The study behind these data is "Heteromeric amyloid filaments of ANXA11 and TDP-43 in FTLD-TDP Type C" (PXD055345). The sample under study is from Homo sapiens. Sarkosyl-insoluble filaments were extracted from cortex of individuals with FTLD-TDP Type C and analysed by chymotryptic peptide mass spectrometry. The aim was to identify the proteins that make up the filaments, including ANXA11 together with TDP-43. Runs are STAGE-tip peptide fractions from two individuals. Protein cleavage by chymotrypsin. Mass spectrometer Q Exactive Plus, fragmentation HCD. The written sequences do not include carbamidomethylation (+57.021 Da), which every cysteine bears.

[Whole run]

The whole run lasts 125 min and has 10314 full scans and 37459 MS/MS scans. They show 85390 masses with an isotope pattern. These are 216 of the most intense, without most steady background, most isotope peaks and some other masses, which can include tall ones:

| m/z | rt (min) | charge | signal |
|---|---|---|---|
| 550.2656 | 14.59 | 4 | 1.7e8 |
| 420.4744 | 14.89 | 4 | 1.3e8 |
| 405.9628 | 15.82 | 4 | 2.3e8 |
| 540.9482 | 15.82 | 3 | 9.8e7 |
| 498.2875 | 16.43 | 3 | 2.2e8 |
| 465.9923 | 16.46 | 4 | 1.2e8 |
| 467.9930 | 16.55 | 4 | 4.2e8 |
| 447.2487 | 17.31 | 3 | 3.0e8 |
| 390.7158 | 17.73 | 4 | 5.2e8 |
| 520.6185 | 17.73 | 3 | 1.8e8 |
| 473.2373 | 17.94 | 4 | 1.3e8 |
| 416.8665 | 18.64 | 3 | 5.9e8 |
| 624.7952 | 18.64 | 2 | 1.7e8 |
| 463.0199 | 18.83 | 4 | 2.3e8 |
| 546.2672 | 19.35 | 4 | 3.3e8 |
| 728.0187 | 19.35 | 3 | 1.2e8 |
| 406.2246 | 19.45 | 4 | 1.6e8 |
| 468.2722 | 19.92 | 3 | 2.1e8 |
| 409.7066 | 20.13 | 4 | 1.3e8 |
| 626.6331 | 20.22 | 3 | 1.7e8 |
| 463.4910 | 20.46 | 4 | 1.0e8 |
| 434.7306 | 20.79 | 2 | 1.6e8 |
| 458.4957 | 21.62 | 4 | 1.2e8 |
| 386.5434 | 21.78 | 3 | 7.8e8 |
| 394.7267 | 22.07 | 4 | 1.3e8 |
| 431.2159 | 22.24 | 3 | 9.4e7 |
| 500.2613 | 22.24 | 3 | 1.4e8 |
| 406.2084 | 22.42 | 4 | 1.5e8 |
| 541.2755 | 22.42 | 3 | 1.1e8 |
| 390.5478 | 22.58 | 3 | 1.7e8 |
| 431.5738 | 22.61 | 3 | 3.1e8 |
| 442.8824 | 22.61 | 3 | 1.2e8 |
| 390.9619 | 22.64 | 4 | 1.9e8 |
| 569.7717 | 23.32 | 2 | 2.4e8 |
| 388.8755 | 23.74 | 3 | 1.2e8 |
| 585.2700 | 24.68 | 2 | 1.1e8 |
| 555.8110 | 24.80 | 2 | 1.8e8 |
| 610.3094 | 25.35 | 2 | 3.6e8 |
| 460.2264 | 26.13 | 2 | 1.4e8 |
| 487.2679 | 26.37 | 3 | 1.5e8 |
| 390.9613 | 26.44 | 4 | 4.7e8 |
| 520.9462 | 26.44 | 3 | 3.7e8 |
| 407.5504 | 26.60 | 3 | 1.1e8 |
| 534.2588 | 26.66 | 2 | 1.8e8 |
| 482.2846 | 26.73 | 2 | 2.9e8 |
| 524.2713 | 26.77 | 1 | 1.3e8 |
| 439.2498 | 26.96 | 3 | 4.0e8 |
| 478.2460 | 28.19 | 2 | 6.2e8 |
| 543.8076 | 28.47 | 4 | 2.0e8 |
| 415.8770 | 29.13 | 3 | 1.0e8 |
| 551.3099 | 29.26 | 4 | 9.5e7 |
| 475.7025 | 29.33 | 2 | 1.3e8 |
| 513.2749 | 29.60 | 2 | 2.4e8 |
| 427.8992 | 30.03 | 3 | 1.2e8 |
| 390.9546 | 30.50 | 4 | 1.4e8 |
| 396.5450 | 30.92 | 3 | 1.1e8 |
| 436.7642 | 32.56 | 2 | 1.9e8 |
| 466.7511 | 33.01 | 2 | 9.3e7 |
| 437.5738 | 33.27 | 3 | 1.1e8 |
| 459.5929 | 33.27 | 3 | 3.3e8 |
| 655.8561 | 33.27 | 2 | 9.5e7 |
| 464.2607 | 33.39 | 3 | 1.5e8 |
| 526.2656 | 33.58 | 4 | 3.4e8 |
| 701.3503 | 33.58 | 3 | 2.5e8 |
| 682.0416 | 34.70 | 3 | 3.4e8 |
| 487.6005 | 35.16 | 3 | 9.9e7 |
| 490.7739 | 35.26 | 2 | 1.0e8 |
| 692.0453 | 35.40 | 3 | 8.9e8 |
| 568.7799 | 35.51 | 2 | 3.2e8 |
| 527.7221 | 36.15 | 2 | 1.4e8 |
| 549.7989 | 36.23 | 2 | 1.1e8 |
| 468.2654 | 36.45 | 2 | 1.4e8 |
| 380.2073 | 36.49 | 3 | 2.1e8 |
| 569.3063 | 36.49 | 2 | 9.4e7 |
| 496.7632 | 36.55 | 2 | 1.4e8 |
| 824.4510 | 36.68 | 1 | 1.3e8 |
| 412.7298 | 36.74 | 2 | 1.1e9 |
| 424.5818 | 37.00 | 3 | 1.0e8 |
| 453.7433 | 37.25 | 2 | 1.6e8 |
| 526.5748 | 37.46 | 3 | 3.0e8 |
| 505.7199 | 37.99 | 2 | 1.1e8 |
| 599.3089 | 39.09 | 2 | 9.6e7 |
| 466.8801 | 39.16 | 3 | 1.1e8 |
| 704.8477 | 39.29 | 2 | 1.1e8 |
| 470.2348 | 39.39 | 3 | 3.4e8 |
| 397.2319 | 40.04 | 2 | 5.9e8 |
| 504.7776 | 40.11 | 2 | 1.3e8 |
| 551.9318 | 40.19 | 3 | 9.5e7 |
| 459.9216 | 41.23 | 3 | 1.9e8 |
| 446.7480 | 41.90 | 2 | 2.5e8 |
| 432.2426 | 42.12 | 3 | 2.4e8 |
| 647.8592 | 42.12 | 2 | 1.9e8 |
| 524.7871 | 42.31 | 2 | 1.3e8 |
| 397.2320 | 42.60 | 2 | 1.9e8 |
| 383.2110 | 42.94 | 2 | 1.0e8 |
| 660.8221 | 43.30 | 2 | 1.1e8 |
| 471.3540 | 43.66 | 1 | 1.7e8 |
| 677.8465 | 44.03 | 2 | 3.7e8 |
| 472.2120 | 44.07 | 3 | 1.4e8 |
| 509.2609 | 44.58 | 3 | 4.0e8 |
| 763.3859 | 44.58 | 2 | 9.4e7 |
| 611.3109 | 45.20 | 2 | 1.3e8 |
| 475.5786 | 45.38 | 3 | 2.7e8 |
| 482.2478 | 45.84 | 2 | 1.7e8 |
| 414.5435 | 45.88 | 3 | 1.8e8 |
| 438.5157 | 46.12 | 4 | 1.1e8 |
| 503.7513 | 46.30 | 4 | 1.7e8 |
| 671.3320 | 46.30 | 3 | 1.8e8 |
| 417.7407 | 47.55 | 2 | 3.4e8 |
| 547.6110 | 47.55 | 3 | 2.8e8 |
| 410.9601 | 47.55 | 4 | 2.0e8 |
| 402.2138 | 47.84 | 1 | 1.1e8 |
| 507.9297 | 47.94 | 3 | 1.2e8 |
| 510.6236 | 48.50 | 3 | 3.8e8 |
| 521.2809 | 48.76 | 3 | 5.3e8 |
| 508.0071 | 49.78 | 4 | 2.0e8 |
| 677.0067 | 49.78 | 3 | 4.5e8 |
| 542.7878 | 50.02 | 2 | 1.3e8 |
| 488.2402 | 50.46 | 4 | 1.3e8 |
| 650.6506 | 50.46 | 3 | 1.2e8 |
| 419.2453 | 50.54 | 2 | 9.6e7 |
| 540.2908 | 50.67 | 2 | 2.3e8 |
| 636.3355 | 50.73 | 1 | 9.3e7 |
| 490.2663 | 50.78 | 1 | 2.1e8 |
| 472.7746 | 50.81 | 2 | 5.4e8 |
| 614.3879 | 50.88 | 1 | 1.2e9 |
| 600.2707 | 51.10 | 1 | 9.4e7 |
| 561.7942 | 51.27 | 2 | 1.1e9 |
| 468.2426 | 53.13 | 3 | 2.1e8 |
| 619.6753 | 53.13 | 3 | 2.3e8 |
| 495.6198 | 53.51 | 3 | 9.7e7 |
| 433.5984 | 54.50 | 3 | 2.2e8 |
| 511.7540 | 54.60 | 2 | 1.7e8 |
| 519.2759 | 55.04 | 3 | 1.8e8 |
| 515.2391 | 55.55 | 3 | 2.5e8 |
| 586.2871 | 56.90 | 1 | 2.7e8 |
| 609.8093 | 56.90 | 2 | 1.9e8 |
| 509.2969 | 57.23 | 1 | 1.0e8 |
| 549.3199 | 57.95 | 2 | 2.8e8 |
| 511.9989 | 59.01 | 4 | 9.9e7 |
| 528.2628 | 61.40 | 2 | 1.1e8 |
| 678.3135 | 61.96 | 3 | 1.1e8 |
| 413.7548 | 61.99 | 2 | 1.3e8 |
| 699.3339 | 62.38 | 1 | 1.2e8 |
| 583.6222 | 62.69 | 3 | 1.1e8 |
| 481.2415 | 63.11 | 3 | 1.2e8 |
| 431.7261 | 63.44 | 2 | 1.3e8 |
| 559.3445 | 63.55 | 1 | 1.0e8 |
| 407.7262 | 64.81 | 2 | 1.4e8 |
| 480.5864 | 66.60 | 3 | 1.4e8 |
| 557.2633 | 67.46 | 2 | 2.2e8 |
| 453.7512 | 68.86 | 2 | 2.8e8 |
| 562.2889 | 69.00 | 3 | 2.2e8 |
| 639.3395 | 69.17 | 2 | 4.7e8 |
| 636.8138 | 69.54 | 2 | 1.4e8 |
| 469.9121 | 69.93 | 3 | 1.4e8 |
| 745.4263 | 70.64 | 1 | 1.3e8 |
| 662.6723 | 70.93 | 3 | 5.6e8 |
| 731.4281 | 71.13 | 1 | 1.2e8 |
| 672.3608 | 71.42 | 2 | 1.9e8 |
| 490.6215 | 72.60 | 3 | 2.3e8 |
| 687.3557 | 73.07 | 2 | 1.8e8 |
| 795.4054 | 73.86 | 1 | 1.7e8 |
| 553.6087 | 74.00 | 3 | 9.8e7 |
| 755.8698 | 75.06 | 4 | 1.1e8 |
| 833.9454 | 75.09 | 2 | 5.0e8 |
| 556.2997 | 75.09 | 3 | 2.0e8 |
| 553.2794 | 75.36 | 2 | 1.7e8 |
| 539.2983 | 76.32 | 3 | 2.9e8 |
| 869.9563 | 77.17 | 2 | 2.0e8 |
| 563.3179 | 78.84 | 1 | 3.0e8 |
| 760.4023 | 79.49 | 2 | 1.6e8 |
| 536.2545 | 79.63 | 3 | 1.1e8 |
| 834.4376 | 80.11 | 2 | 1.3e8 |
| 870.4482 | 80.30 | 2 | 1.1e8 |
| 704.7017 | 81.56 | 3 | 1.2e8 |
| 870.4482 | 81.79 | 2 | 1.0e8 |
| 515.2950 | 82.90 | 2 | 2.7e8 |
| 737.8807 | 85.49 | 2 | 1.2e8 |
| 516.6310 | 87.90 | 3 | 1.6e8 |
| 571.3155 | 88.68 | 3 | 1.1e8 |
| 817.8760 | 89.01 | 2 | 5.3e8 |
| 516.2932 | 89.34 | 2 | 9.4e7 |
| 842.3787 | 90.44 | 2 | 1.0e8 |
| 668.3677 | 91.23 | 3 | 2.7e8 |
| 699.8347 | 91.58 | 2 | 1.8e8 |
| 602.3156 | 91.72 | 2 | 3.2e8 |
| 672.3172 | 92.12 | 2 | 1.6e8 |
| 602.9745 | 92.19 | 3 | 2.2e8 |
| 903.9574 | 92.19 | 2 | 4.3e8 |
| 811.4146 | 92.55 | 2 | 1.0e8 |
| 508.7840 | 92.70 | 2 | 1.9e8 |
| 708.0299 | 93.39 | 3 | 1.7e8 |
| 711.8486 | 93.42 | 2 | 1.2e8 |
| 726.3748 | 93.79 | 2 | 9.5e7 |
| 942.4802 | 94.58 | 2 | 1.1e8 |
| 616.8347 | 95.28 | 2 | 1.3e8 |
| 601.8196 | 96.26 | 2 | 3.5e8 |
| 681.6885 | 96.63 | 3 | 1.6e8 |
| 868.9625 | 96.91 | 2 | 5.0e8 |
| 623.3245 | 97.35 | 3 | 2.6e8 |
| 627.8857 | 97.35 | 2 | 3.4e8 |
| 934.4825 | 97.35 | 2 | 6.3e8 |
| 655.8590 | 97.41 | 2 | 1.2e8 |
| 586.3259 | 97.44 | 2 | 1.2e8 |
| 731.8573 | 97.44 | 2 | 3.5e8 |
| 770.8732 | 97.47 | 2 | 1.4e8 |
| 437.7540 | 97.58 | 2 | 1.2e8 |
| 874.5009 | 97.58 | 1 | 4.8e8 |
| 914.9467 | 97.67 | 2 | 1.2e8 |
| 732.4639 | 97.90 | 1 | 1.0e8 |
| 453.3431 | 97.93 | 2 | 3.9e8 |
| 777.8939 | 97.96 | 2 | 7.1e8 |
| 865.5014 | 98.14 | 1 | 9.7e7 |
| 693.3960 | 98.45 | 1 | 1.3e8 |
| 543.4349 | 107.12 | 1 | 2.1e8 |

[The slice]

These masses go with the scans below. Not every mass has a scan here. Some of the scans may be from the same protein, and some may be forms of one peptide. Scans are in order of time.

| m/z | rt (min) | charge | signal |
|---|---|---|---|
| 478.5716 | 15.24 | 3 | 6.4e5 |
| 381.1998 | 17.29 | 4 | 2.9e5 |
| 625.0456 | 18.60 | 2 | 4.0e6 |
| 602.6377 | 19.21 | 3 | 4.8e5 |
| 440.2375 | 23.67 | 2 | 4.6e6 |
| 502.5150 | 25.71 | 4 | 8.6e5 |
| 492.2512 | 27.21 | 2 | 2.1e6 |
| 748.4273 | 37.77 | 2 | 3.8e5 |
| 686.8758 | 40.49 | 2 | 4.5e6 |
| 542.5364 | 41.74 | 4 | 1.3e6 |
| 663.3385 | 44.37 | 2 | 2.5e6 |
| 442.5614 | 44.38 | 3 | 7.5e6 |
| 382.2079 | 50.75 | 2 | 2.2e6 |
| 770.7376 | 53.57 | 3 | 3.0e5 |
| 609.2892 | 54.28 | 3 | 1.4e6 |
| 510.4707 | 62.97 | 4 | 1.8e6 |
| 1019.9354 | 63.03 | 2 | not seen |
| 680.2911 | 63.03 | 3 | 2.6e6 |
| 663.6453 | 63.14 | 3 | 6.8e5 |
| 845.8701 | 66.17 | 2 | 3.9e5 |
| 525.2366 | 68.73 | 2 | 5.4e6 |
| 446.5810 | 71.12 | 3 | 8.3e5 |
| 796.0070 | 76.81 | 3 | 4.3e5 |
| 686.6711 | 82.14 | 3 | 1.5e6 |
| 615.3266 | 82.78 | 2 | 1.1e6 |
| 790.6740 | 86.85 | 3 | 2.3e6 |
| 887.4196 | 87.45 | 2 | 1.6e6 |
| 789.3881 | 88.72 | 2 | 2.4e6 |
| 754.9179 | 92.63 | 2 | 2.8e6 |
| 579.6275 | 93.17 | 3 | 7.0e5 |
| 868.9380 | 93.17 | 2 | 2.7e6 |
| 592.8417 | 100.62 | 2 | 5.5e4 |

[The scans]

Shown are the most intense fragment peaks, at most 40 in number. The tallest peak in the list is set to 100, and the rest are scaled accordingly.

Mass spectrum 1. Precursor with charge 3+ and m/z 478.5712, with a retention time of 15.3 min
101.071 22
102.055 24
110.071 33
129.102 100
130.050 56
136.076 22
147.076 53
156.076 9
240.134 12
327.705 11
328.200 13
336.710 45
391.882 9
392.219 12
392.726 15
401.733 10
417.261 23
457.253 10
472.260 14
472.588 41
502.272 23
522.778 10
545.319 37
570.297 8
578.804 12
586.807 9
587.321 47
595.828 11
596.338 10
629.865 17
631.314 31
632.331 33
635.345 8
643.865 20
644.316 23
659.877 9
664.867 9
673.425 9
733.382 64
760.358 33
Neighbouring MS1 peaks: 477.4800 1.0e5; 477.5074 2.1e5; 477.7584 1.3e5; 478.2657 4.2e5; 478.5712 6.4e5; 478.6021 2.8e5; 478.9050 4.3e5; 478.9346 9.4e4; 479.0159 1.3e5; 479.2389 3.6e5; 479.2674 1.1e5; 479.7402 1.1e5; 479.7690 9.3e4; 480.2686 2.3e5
Likeliest peptide: LQRMKQQMQDQ (90%)
Assignments:
130.050 y_1-NH3
147.076 y_1
644.316 b_10++
101.071 imm(Q)
457.253 b_7++
522.778 b_8++
586.807 b_9++

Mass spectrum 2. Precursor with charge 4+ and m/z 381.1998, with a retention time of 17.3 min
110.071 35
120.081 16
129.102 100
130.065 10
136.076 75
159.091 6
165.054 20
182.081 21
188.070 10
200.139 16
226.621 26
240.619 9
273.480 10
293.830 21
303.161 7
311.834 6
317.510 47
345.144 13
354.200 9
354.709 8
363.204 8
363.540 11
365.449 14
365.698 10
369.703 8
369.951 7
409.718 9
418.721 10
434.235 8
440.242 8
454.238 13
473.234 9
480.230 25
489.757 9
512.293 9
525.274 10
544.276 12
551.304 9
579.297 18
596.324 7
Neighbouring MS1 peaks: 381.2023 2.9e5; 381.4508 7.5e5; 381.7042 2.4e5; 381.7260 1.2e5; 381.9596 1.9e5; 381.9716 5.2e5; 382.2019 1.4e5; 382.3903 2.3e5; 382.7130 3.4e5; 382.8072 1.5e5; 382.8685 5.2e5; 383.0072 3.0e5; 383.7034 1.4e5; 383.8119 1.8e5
Likeliest peptide: REGHVKEAAAKYY (99%)
Assignments:
136.076 imm(Y)
110.071 imm(H)
480.230 b_4
182.081 y_1
579.297 b_5
200.139 int AK
454.238 b_8++
345.144 y_2
544.276 y_4
418.721 b_7++
525.274 b_10++
551.304 a_5
489.757 b_9++
354.200 b_6++
240.619 b_4++
409.718 b_7-H2O++
473.234 y_3
363.204 int AKY
434.235 int AAKY
303.161 b_8+++

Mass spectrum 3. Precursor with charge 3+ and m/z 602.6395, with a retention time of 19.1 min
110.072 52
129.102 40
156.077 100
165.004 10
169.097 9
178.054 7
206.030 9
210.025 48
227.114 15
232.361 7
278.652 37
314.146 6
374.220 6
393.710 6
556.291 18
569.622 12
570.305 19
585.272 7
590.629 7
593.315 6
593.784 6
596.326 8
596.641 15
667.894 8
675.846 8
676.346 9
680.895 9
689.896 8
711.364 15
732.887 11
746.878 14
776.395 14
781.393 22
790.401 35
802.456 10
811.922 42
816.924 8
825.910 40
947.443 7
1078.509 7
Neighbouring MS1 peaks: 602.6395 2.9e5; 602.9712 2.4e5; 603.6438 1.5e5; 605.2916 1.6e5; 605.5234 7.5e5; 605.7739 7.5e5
Likeliest peptide: RRQDVPGPASSGAAAASAH (90%)
Assignments:
156.077 y_1
110.072 imm(H)
825.910 b_18++
278.652 b_4++
790.401 b_17++
781.393 b_17-H2O++
556.291 b_4
596.641 precursor-H2O+++
227.114 y_2
711.364 b_15++
746.878 b_16++
169.097 int PA
676.346 b_14++ iso1
816.924 b_18-H2O++
675.846 b_14++
314.146 y_3

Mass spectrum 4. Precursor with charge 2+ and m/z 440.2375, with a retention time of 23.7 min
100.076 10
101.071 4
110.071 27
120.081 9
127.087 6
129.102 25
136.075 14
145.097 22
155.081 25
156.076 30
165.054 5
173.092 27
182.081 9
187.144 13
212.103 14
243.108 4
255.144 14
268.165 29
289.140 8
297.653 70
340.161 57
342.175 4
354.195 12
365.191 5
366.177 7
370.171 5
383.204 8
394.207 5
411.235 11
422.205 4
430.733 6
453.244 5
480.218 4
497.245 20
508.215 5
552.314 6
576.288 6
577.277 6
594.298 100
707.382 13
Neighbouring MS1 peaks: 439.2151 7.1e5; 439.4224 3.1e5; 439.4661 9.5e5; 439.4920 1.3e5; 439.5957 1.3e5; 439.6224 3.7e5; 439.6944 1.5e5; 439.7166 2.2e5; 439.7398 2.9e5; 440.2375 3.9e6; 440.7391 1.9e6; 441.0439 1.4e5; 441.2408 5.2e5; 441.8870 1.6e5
Likeliest peptide: ATLPNQVH (99%)
Assignments:
594.298 y_5
297.653 y_5++
340.161 int PNQ
156.076 y_1
268.165 b_3-H2O
173.092 b_2
110.071 imm(H)
155.081 b_2-H2O
145.097 a_2
497.245 y_4
255.144 y_2
212.103 int PN
707.382 y_6
354.195 y_6++
289.140 y_5-NH3++
383.204 y_3
366.177 y_3-NH3
577.277 y_5-NH3
365.191 y_3-H2O
453.244 int LPNQ
342.175 int NQV
101.071 imm(Q)
480.218 y_4-NH3
243.108 int NQ

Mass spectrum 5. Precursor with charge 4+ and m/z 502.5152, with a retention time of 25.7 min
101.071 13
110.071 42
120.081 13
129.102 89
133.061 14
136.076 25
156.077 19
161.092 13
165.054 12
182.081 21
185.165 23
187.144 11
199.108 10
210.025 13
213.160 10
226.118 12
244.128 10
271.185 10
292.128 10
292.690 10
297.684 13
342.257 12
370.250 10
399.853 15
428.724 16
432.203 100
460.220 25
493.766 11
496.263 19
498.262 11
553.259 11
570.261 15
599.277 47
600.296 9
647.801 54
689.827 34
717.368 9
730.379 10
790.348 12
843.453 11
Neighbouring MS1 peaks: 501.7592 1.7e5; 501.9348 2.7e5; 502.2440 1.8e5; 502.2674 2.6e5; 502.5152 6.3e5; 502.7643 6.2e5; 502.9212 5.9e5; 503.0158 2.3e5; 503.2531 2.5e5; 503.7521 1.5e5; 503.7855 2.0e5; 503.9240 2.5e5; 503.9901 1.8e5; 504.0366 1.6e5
Likeliest peptide: KSKLATPEDKQDIDKQY (60%)
Assignments:
689.827 y_11++
460.220 y_11+++
136.076 imm(Y)
182.081 y_1
101.071 imm(Q)
553.259 y_4
498.262 precursor-NH3++++
292.128 y_2-H2O
199.108 b_2-NH3

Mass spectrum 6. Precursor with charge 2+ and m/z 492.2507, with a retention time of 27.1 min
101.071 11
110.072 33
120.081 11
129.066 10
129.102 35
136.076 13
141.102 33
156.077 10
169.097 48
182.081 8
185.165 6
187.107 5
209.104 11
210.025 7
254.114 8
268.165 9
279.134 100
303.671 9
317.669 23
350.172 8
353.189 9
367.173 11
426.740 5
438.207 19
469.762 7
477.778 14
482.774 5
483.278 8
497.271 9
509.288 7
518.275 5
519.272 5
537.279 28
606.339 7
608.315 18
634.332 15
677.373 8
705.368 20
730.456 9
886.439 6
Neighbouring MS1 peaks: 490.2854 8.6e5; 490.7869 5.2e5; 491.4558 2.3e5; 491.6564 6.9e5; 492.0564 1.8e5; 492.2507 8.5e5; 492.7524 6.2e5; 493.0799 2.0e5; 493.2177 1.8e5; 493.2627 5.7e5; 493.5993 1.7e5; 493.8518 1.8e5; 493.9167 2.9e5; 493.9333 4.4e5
Likeliest peptide: PAVTQHAPY (99%)
Assignments:
279.134 y_2
169.097 b_2
110.072 imm(H)
141.102 a_2
317.669 b_6++
705.368 b_7
438.207 int TQHA
634.332 b_6
136.076 imm(Y)
101.071 imm(Q)
367.173 int TQH
209.104 int HA
268.165 b_3
353.189 b_7++
497.271 b_5
182.081 y_1
350.172 y_3
677.373 a_7
606.339 a_6
886.439 y_8

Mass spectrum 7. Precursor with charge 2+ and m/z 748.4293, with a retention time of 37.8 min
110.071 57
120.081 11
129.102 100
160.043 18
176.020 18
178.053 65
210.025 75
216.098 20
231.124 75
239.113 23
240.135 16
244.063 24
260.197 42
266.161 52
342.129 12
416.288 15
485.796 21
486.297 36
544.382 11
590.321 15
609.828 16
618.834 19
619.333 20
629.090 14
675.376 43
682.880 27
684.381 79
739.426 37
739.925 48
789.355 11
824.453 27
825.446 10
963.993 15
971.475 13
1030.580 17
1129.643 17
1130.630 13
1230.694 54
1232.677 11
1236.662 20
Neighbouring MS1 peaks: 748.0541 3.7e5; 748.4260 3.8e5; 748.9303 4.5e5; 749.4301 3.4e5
Likeliest peptide: KHTVDIEEKGVKL (99%)
Assignments:
684.381 y_12++
110.071 imm(H)
1230.694 y_11
266.161 b_2
739.925 precursor-H2O++ iso1
675.376 y_12-H2O++
260.197 y_2
739.426 precursor-H2O++
682.880 b_12++
239.113 int HT
1236.662 b_11
619.333 b_11++ iso1
618.834 b_11++
1030.580 y_9
1129.643 y_10
609.828 b_11-H2O++
416.288 y_4
544.382 y_5

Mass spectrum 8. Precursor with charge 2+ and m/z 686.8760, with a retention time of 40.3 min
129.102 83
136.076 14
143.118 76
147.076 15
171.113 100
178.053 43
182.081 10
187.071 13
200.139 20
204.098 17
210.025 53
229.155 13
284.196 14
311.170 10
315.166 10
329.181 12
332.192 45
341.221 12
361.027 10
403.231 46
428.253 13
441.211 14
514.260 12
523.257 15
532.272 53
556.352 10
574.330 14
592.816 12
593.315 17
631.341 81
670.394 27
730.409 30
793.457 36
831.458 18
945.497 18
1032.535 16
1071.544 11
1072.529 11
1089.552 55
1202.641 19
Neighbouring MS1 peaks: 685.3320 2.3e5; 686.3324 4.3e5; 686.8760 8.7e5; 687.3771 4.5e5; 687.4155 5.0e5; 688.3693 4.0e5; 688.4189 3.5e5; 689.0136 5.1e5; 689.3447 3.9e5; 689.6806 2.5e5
Likeliest peptide: AVIGSNTVVEAKGQ (99%)
Assignments:
171.113 b_2
631.341 y_6
143.118 a_2
1089.552 y_11
532.272 y_5
403.231 y_4
332.192 y_3
730.409 y_7
200.139 int AK
1202.641 y_12
831.458 y_8
945.497 y_9
204.098 y_2
593.315 y_12-NH3++
1032.535 y_10
147.076 y_1
284.196 b_3
187.071 y_2-NH3
428.253 b_5
341.221 b_4
592.816 y_12-H2O++
514.260 y_5-H2O
329.181 int EAK
1071.544 y_11-H2O
1072.529 y_11-NH3
315.166 y_3-NH3
311.170 int EAK-H2O

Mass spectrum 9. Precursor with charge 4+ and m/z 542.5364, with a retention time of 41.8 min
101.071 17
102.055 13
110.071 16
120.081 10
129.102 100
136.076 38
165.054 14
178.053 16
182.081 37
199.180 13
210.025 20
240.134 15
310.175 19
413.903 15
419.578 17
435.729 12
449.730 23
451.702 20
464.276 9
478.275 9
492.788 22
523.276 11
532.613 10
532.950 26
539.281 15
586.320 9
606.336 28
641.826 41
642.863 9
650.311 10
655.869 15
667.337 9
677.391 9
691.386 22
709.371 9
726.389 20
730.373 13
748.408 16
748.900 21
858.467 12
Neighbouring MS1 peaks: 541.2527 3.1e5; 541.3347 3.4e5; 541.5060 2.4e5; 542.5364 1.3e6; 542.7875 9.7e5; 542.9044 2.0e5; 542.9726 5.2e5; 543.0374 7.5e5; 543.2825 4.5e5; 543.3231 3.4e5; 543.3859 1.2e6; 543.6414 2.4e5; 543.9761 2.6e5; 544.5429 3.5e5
Likeliest peptide: KATEKELKDQLSEQTQKY (90%)
Assignments:
136.076 imm(Y)
182.081 y_1
310.175 y_2
101.071 imm(Q)
539.281 y_4
102.055 imm(E)
650.311 y_5-NH3
667.337 y_5
642.863 b_11++
586.320 b_10++

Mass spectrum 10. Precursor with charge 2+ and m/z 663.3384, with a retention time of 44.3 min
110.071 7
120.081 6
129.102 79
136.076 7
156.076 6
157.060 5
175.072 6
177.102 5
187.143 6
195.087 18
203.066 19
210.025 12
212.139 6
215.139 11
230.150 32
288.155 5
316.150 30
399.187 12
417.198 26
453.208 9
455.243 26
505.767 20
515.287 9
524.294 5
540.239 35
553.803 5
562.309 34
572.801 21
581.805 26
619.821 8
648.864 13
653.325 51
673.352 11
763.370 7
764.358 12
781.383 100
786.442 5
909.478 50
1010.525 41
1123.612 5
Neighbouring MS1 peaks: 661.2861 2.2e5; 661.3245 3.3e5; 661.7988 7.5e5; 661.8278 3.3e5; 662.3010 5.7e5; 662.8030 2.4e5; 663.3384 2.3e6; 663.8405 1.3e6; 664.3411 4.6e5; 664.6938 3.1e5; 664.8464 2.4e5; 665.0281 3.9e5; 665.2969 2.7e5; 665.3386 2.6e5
Likeliest peptide: SDLTKQISRDY (99%)
Assignments:
781.383 y_6
653.325 y_5
909.478 y_7
1010.525 y_8
540.239 y_4
562.309 y_9++
230.150 int TK
316.150 b_3
417.198 b_4
455.243 y_7++
572.801 b_10++
505.767 y_8++
203.066 b_2
764.358 y_6-NH3
399.187 b_4-H2O
673.352 b_6
215.139 int LT
453.208 y_3
515.287 b_9++
619.821 y_10++
136.076 imm(Y)
763.370 y_6-H2O
212.139 int TK-H2O
175.072 a_2
187.143 int LT-CO
288.155 a_3
786.442 b_7
1123.612 y_9

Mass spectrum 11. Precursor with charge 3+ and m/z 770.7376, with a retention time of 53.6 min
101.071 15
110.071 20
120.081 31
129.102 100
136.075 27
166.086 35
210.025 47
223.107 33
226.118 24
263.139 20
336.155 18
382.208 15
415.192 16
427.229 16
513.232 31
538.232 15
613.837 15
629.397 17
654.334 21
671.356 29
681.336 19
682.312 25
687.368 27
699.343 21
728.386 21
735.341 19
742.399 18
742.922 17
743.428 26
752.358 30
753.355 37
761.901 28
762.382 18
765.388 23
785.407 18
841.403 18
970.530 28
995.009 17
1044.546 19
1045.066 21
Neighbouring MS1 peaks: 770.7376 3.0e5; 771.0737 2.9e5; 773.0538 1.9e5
Likeliest peptide: KSKLATPEDKQDIDKQYVGF (90%)
Assignments:
166.086 y_1
223.107 y_2
120.081 imm(F)
671.356 b_12++
970.530 b_9
136.075 imm(Y)
1044.546 b_18++
785.407 b_14++
841.403 y_14++
629.397 b_6
995.009 b_17++
613.837 b_11++
101.071 imm(Q)

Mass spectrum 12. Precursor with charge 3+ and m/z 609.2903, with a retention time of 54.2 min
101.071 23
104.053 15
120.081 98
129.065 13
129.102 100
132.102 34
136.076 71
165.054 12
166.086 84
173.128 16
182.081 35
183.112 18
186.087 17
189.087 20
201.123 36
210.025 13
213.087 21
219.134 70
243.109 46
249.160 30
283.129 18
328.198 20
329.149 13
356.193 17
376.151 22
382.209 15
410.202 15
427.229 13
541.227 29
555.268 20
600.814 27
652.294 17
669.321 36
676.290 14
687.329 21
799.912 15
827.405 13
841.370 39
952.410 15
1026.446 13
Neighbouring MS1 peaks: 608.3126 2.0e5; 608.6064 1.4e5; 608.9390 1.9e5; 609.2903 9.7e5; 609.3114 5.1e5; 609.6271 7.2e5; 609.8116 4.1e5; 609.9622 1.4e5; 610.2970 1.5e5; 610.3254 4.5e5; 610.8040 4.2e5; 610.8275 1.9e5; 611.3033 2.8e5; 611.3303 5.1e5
Likeliest peptide: EVKSENLGQGDKPDYF (90%)
Assignments:
120.081 imm(F)
166.086 y_1
136.076 imm(Y)
243.109 int GQG
841.370 y_7
669.321 y_5
201.123 a_2
541.227 y_4
101.071 imm(Q)
376.151 int PDY
687.329 b_6
213.087 int PD
186.087 int GQ
356.193 int LGQG
652.294 y_5-NH3
952.410 y_8-NH3
1026.446 y_9
329.149 y_2

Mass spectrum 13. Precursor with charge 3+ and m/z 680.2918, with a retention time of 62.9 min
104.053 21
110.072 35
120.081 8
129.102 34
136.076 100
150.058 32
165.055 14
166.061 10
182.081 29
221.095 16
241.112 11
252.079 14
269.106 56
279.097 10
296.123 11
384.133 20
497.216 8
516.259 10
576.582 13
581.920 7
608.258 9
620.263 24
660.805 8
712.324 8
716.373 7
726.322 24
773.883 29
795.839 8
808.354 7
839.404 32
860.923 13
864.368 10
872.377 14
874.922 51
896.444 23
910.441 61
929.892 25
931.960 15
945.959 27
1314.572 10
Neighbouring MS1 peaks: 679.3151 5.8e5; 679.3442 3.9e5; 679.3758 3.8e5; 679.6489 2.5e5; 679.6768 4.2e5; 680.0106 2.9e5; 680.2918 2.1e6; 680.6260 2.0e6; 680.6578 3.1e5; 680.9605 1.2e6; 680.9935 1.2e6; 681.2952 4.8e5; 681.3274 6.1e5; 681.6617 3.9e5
Likeliest peptide: MHDLKDVTCDVHYENY (99%)
Assignments:
136.076 imm(Y)
269.106 b_2
110.072 imm(H)
839.404 b_7
182.081 y_1
726.322 b_12++
104.053 imm(M)
384.133 b_3
872.377 b_14++
296.123 y_2
241.112 a_2
1314.572 b_11
279.097 y_2-NH3
608.258 b_10++
497.216 b_4

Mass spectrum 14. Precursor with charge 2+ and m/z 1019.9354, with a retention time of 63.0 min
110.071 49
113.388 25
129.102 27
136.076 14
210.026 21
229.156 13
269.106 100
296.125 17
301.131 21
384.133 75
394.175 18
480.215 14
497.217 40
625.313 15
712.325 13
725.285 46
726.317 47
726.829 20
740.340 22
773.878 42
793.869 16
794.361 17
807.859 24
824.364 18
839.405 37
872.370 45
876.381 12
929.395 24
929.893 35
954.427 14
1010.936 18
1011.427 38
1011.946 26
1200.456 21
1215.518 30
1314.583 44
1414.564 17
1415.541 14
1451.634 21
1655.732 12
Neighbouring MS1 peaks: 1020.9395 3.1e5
The same neutral mass as scan 13, in a different charge state and at about the same time. Recurring here: scan 13's b_2, b_3, b_4, b_7, b_11, b_12++, b_14++ and y_2.
Likeliest peptide: MHDLKDVTCDVHYENY (99%)
Assignments:
269.106 b_2
384.133 b_3
110.071 imm(H)
726.317 b_12++
725.285 y_5
872.370 b_14++
1314.583 b_11
497.217 b_4
1011.427 precursor-NH3++
839.405 b_7
929.893 b_15++ iso1
1215.518 b_10
807.859 b_13++
929.395 b_15++
740.340 b_6
301.131 int HY
1200.456 y_9
1451.634 b_12
824.364 y_6
1010.936 precursor-H2O++
1414.564 y_11
296.125 y_2
625.313 b_5
954.427 y_15++
136.076 imm(Y)
1655.732 y_13

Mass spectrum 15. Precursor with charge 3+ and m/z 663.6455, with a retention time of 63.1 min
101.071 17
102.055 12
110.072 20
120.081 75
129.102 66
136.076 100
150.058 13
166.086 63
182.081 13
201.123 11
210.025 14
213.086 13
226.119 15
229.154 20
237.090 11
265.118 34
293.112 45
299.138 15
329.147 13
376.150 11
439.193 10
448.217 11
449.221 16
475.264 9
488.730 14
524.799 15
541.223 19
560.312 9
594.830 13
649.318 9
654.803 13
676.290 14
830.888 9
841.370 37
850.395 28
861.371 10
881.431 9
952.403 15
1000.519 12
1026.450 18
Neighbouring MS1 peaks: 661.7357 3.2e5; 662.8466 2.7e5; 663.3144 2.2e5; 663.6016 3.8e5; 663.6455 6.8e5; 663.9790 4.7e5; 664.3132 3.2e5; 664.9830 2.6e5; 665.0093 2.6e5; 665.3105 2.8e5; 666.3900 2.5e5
Relative to scan 12, this peptide measures about 163.07 Da heavier. The peaks in common include scan 12's y_1, y_2, y_4, y_7 and y_9. Moved by the same mass: scan 12's b_6 to 850.395 (b_7 here).
Likeliest peptide: YEVKSENLGQGDKPDYF (90%)
Assignments:
136.076 imm(Y)
120.081 imm(F)
166.086 y_1
293.112 b_2
841.370 y_7
265.118 a_2
850.395 b_7
541.223 y_4
1026.450 y_9
101.071 imm(Q)
952.403 y_8-NH3
329.147 y_2
213.086 int PD
102.055 imm(E)
376.150 int PDY
830.888 b_15++

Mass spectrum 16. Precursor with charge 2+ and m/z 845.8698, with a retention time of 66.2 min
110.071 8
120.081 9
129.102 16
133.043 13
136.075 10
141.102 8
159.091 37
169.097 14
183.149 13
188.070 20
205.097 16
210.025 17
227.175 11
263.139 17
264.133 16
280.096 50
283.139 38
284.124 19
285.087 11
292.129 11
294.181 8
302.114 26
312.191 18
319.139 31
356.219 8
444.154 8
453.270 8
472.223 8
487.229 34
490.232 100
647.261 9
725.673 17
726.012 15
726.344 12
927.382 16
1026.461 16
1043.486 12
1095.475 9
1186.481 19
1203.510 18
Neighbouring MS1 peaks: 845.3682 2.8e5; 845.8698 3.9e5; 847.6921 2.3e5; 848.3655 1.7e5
Likeliest peptide: QYVETHGEVCPANW with an M+1 precursor (90%)
Assignments:
283.139 int PAN
159.091 imm(W)
487.229 y_4
319.139 y_2
302.114 y_2-NH3
1186.481 b_10-NH3
1203.510 b_10
264.133 a_2
205.097 y_1
927.382 b_8-NH3
1026.461 b_9-NH3
133.043 imm(C(cam))
1043.486 b_9
292.129 b_2
136.075 imm(Y)
647.261 y_5
110.071 imm(H)

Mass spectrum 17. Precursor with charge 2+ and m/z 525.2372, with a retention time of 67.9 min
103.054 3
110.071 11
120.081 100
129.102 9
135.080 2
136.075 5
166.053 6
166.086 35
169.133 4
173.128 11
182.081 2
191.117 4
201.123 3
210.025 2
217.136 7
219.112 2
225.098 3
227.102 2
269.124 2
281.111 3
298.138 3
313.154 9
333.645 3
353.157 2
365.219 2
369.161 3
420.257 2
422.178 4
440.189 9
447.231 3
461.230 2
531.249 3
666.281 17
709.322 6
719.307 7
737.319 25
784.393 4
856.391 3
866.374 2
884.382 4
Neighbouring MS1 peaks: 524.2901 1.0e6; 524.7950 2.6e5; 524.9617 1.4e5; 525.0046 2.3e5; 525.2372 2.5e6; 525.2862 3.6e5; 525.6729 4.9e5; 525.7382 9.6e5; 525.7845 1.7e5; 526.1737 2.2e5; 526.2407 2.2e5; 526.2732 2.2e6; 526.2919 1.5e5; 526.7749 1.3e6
Likeliest peptide: HSQSPEAFF (99%)
Assignments:
120.081 imm(F)
166.086 y_1
737.319 b_7
666.281 b_6
110.071 imm(H)
313.154 y_2
440.189 b_4
719.307 b_7-H2O
709.322 a_7
884.382 b_8
422.178 b_4-H2O
191.117 int AF-CO
225.098 b_2
856.391 a_8
333.645 b_6++
369.161 b_7++
298.138 int PEA
227.102 int PE
866.374 b_8-H2O
269.124 b_5++
353.157 b_3
219.112 int AF

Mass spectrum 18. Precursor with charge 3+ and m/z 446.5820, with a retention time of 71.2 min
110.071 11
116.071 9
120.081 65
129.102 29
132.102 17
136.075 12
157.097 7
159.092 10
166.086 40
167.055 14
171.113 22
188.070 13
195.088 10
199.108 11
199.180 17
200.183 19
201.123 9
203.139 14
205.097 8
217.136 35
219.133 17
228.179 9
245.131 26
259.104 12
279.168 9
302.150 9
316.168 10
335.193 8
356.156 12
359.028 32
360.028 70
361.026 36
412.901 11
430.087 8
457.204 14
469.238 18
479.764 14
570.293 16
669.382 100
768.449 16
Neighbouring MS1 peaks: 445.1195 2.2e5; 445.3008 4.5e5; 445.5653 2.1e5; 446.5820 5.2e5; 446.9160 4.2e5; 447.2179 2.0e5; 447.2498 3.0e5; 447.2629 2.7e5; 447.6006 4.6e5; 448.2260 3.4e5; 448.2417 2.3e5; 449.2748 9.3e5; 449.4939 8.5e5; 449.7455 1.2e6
Likeliest peptide: TPSGNIVPRHLF (99%)
Assignments:
669.382 y_5
120.081 imm(F)
166.086 y_1
171.113 a_2
469.238 int PSGNI
768.449 y_6
570.293 b_6
457.204 b_5
356.156 int PSGN
259.104 int SGN
412.901 y_11+++
110.071 imm(H)
199.108 b_2
279.168 y_2
335.193 y_5++

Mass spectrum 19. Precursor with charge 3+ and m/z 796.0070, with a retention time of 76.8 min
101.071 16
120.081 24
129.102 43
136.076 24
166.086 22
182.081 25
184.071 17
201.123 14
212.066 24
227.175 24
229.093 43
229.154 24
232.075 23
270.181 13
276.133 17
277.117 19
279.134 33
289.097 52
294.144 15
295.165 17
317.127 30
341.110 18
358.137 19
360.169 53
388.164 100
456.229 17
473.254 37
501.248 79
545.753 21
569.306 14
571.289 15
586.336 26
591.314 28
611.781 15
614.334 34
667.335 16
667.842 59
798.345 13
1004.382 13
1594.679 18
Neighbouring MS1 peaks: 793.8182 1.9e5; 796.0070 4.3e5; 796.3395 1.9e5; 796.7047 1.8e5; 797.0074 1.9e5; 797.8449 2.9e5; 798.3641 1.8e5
Likeliest peptide: NNETSVM[Oxidation]PCEDDHHLPTVQF (90%)
Assignments:
229.093 b_2
591.314 y_5
120.081 imm(F)
212.066 b_2-NH3
166.086 y_1
277.117 y_2-NH3
358.137 b_3
1594.679 y_13
341.110 b_3-NH3
276.133 y_2-H2O
101.071 imm(Q)
294.144 y_2

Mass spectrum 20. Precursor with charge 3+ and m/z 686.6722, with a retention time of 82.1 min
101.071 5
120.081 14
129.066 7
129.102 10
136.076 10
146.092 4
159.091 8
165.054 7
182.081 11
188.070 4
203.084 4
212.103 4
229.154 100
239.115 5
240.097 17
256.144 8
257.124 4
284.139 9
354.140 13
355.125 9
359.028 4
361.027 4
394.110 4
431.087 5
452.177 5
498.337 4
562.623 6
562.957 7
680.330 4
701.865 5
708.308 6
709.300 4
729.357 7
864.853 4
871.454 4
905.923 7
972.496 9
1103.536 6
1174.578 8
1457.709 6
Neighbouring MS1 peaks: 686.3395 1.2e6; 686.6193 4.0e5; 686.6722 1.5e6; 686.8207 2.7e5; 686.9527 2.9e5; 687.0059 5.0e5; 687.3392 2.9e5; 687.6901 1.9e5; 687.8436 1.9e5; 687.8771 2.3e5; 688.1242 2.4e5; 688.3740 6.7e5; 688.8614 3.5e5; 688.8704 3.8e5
Likeliest peptide: QQDPWAMTDEEKAKAVPL with an M+1 precursor (60%)
Assignments:
229.154 y_2
240.097 b_2-NH3
354.140 b_3-H2O
355.125 b_3-NH3
284.139 int PW
256.144 int PW-CO
159.091 imm(W)
562.957 y_15+++ iso1
905.923 b_16-H2O++
708.308 b_6-H2O
562.623 y_15+++
239.115 b_2-H2O
701.865 y_13++
452.177 b_4-NH3
101.071 a_1
680.330 precursor-H2O+++
203.084 int AM
257.124 b_2
709.300 b_6-NH3

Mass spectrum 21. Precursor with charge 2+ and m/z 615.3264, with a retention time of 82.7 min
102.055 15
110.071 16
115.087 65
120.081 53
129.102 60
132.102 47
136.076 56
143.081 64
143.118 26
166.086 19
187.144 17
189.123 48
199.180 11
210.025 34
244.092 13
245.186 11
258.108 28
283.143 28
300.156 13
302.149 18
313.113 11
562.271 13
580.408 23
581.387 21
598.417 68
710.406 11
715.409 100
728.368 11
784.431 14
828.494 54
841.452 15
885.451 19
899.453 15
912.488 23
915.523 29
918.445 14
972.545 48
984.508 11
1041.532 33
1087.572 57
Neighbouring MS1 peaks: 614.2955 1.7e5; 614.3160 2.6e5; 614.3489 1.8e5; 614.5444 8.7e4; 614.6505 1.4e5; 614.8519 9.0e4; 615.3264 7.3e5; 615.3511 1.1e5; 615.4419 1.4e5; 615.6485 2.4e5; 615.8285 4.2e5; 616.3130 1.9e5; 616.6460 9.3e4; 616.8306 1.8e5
Likeliest peptide: AADGSLGRLAEGL (99%)
Assignments:
715.409 y_7
115.087 a_2
143.081 b_2
1087.572 y_11
828.494 y_8
189.123 y_2
972.545 y_10
132.102 y_1
1041.532 b_11
915.523 y_9
258.108 b_3
912.488 b_10
841.452 b_9
102.055 imm(E)
300.156 y_3-H2O
244.092 int ADG
728.368 b_8

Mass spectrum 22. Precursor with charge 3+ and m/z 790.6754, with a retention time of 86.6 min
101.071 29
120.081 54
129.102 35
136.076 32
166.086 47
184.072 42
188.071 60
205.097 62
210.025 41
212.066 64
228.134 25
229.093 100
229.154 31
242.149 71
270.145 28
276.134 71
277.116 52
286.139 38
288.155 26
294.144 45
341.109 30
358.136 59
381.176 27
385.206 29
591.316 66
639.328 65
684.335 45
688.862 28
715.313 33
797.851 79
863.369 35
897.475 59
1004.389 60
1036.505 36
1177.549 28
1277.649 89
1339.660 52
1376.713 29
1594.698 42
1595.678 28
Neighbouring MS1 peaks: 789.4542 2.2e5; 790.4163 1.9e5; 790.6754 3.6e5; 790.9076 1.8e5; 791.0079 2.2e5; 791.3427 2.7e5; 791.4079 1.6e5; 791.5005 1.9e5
Relative to scan 19, the neutral mass is about 15.99 Da lighter. Recurring here: that scan's b_2, b_3, y_1, y_2, y_5 and y_13.
Likeliest peptide: NNETSVMPCEDDHHLPTVQF (90%)
Assignments:
229.093 b_2
797.851 y_13++
276.134 y_2-H2O
591.316 y_5
212.066 b_2-NH3
358.136 b_3
120.081 imm(F)
277.116 y_2-NH3
166.086 y_1
294.144 y_2
1594.698 y_13
863.369 y_14++
341.109 b_3-NH3
101.071 imm(Q)
270.145 int TSV-H2O
288.155 int TSV

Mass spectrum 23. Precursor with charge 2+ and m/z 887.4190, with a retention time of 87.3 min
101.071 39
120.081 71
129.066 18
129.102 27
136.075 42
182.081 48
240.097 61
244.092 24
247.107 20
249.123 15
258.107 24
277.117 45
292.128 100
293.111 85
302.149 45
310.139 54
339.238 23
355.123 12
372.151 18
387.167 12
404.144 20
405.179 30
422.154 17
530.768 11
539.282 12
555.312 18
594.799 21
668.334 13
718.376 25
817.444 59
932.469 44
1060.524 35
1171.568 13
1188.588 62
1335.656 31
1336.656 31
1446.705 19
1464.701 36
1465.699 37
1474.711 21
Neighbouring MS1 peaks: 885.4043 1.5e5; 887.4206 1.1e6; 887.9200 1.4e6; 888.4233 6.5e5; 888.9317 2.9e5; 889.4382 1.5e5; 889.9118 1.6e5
Likeliest peptide: KPITDYVDQQFEQY (99%)
Assignments:
292.128 y_2-H2O
293.111 y_2-NH3
120.081 imm(F)
1188.588 b_10
240.097 int EQ-H2O
817.444 b_7
310.139 y_2
182.081 y_1
277.117 int FE
932.469 b_8
136.075 imm(Y)
101.071 imm(Q)
1465.699 b_12 iso1
1464.701 b_12
1060.524 b_9
1336.656 b_11 iso1
1335.656 b_11
405.179 int QFE
718.376 b_6
244.092 int DQ
258.107 int EQ
339.238 b_3
594.799 b_10++
555.312 b_5
372.151 int DQQ
422.154 y_3-NH3
249.123 int FE-CO
668.334 b_11++
1171.568 b_10-NH3
387.167 int QFE-H2O
530.768 b_9++

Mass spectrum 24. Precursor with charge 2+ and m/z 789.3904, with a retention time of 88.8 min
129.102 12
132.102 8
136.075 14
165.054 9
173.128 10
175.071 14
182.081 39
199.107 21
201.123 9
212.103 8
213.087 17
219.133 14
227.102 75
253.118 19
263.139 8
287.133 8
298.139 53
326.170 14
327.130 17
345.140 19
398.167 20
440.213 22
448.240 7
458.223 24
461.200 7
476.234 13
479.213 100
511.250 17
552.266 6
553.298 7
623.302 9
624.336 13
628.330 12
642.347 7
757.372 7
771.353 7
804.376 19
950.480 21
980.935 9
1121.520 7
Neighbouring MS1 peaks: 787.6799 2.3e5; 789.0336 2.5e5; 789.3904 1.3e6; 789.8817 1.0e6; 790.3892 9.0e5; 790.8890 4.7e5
Likeliest peptide: SSSTIIANPDIPEAY (90%)
Assignments:
479.213 y_4
298.139 int PEA
182.081 y_1
458.223 b_5-H2O
440.213 int NPDI
398.167 int ANPD
253.118 y_2
345.140 b_4-H2O
804.376 y_7
327.130 int NPD
136.075 imm(Y)
175.071 b_2
326.170 int PDI
476.234 b_5
623.302 int PDIPEA
642.347 b_7-H2O
461.200 y_4-H2O
448.240 a_5
757.372 b_8-NH3
552.266 int PDIPE

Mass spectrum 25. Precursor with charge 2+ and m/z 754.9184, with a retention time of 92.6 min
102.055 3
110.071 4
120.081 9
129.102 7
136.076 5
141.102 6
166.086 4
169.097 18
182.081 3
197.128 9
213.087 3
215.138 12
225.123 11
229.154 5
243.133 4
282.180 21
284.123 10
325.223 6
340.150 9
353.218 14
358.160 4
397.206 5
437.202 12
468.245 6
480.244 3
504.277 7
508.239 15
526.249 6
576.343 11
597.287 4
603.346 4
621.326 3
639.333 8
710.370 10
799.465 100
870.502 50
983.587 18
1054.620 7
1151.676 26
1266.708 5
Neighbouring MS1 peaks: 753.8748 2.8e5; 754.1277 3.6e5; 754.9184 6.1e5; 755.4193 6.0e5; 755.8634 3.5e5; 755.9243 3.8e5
Likeliest peptide: ELDPALAPVVSREL (99%)
Assignments:
799.465 y_7
870.502 y_8
1151.676 y_11
282.180 int PAL
169.097 int PA
983.587 y_9
508.239 b_5-H2O
353.218 int PALA
215.138 a_2
437.202 b_4-H2O
225.123 b_2-H2O
576.343 y_11++
710.370 b_7
284.123 int DPA
340.150 b_3-H2O
197.128 int PV
639.333 b_6
504.277 y_4
1054.620 y_10
526.249 b_5
141.102 int PA-CO
397.206 int LDPA
1266.708 y_12
603.346 y_5
358.160 b_3
243.133 b_2
102.055 a_1
213.087 int DP
621.326 b_6-H2O

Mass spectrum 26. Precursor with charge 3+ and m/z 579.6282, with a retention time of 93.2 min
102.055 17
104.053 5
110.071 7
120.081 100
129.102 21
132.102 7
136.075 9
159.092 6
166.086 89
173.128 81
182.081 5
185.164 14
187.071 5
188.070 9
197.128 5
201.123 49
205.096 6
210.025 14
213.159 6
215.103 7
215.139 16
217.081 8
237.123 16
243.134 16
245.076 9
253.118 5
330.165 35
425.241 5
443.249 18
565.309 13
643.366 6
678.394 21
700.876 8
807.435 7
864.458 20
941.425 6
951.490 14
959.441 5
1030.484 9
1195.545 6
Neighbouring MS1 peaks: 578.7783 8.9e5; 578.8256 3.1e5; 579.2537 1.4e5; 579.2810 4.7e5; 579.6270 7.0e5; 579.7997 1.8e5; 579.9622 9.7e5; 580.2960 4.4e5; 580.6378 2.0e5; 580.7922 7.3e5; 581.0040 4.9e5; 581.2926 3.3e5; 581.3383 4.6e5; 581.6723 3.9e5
Likeliest peptide: SLELVDESGEIRATAF (99%)
Assignments:
120.081 imm(F)
166.086 y_1
173.128 a_2
201.123 b_2
330.165 b_3
678.394 y_6
864.458 y_8
443.249 b_4
102.055 imm(E)
237.123 y_2
243.134 int LE
215.139 int LE-CO
185.164 int LV-CO
951.490 y_9
565.309 y_5
245.076 int DE
217.081 int ES
807.435 y_7
215.103 int VD
213.159 int LV
187.071 int GE
425.241 b_4-H2O

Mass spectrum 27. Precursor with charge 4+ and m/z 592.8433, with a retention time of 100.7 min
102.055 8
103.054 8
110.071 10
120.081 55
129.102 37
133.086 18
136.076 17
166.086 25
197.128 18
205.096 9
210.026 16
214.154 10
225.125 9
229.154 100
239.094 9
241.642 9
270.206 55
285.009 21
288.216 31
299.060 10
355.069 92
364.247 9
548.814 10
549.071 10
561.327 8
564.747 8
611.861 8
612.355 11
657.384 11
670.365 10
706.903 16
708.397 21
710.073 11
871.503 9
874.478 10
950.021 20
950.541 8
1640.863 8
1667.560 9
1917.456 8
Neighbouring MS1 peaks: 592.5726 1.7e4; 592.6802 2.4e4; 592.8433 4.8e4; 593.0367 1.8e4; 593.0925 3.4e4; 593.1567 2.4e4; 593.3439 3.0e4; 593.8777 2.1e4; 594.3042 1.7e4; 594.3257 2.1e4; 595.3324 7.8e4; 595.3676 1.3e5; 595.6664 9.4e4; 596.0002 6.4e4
Likeliest peptide: no confident match

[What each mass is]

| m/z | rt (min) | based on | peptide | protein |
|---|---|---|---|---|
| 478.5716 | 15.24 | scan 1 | LQRMKQQMQDQ | SEPTIN5 |
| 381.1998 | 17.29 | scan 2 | REGHVKEAAAKYY | AIP |
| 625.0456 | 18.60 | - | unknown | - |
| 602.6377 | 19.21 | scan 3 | RRQDVPGPASSGAAAASAH | UACA |
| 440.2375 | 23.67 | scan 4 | ATLPNQVH | SEPTIN5 (or a close relative) |
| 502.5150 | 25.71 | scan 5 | KSKLATPEDKQDIDKQY (uncertain) | SEPTIN5, if the peptide is right |
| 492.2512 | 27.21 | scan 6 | PAVTQHAPY | PRDX3 |
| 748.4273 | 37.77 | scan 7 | KHTVDIEEKGVKL | SEPTIN5 |
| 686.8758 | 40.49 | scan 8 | AVIGSNTVVEAKGQ | SEPTIN5 |
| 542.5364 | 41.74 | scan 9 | KATEKELKDQLSEQTQKY | UACA |
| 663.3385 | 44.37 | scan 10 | SDLTKQISRDY | PRDX3 |
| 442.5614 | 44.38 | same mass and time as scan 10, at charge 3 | SDLTKQISRDY | PRDX3 |
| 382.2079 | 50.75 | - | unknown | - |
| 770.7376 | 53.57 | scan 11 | KSKLATPEDKQDIDKQYVGF | SEPTIN5 |
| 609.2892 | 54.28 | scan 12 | EVKSENLGQGDKPDYF | RPA1 |
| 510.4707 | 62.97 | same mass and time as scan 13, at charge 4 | MHDLKDVTCDVHYENY | SEPTIN5 |
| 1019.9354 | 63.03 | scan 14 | MHDLKDVTCDVHYENY | SEPTIN5 |
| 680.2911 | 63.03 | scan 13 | MHDLKDVTCDVHYENY | SEPTIN5 |
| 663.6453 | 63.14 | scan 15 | YEVKSENLGQGDKPDYF | RPA1 |
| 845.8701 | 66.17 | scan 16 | QYVETHGEVCPANW with an M+1 precursor | PRDX3 |
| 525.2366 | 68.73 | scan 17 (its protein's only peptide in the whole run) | HSQSPEAFF | BCKDHB (rests on one peptide) |
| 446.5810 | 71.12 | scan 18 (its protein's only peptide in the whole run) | TPSGNIVPRHLF | TMEM177 (rests on one peptide) |
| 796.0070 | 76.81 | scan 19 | NNETSVM[Oxidation]PCEDDHHLPTVQF | RPA1 |
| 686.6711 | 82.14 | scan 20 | QQDPWAMTDEEKAKAVPL with an M+1 precursor (uncertain) | AIP, if the peptide is right |
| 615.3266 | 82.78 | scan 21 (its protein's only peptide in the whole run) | AADGSLGRLAEGL | RIN1 (rests on one peptide) |
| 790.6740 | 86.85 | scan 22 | NNETSVMPCEDDHHLPTVQF | RPA1 |
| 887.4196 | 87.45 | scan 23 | KPITDYVDQQFEQY | SEPTIN5 |
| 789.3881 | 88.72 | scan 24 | SSSTIIANPDIPEAY | RPA1 |
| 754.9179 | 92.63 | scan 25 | ELDPALAPVVSREL | AIP |
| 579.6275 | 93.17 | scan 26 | SLELVDESGEIRATAF | RPA1 |
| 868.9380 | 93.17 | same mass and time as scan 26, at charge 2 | SLELVDESGEIRATAF | RPA1 |
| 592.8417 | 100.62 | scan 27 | unknown | - |

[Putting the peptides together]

- Scans 1, 4, 7, 8, 11, 13, 14 and 23: 7 peptides of Septin-5 (SEPTIN5, Q99719). These scans cover residues 8-35, 90-102, 123-136, 245-258, 292-307 and 359-369 of its 369 residues. 1 of the peptides could also come from a close relative. Scan 5 may belong here too.
- Scans 2 and 25: 2 peptides of AH receptor-interacting protein (AIP, O00170). These scans cover residues 191-203 and 293-306 of its 330 residues. Scan 20 may belong here too.
- Scans 3 and 9: 2 peptides of Uveal autoantigen with coiled-coil domains and ankyrin repeats (UACA, Q9BZF9). These scans cover residues 9-27 and 999-1016 of its 1416 residues.
- Scans 6, 10 and 16: 3 peptides of Thioredoxin-dependent peroxide reductase, mitochondrial (PRDX3, P30048). These scans cover residues 63-71, 162-172 and 220-233 of its 256 residues.
- Scans 12, 15, 19, 22, 24 and 26: 5 peptides of Replication protein A 70 kDa DNA-binding subunit (RPA1, P27694). These scans cover residues 223-238, 281-300, 395-409 and 446-462 of its 616 residues.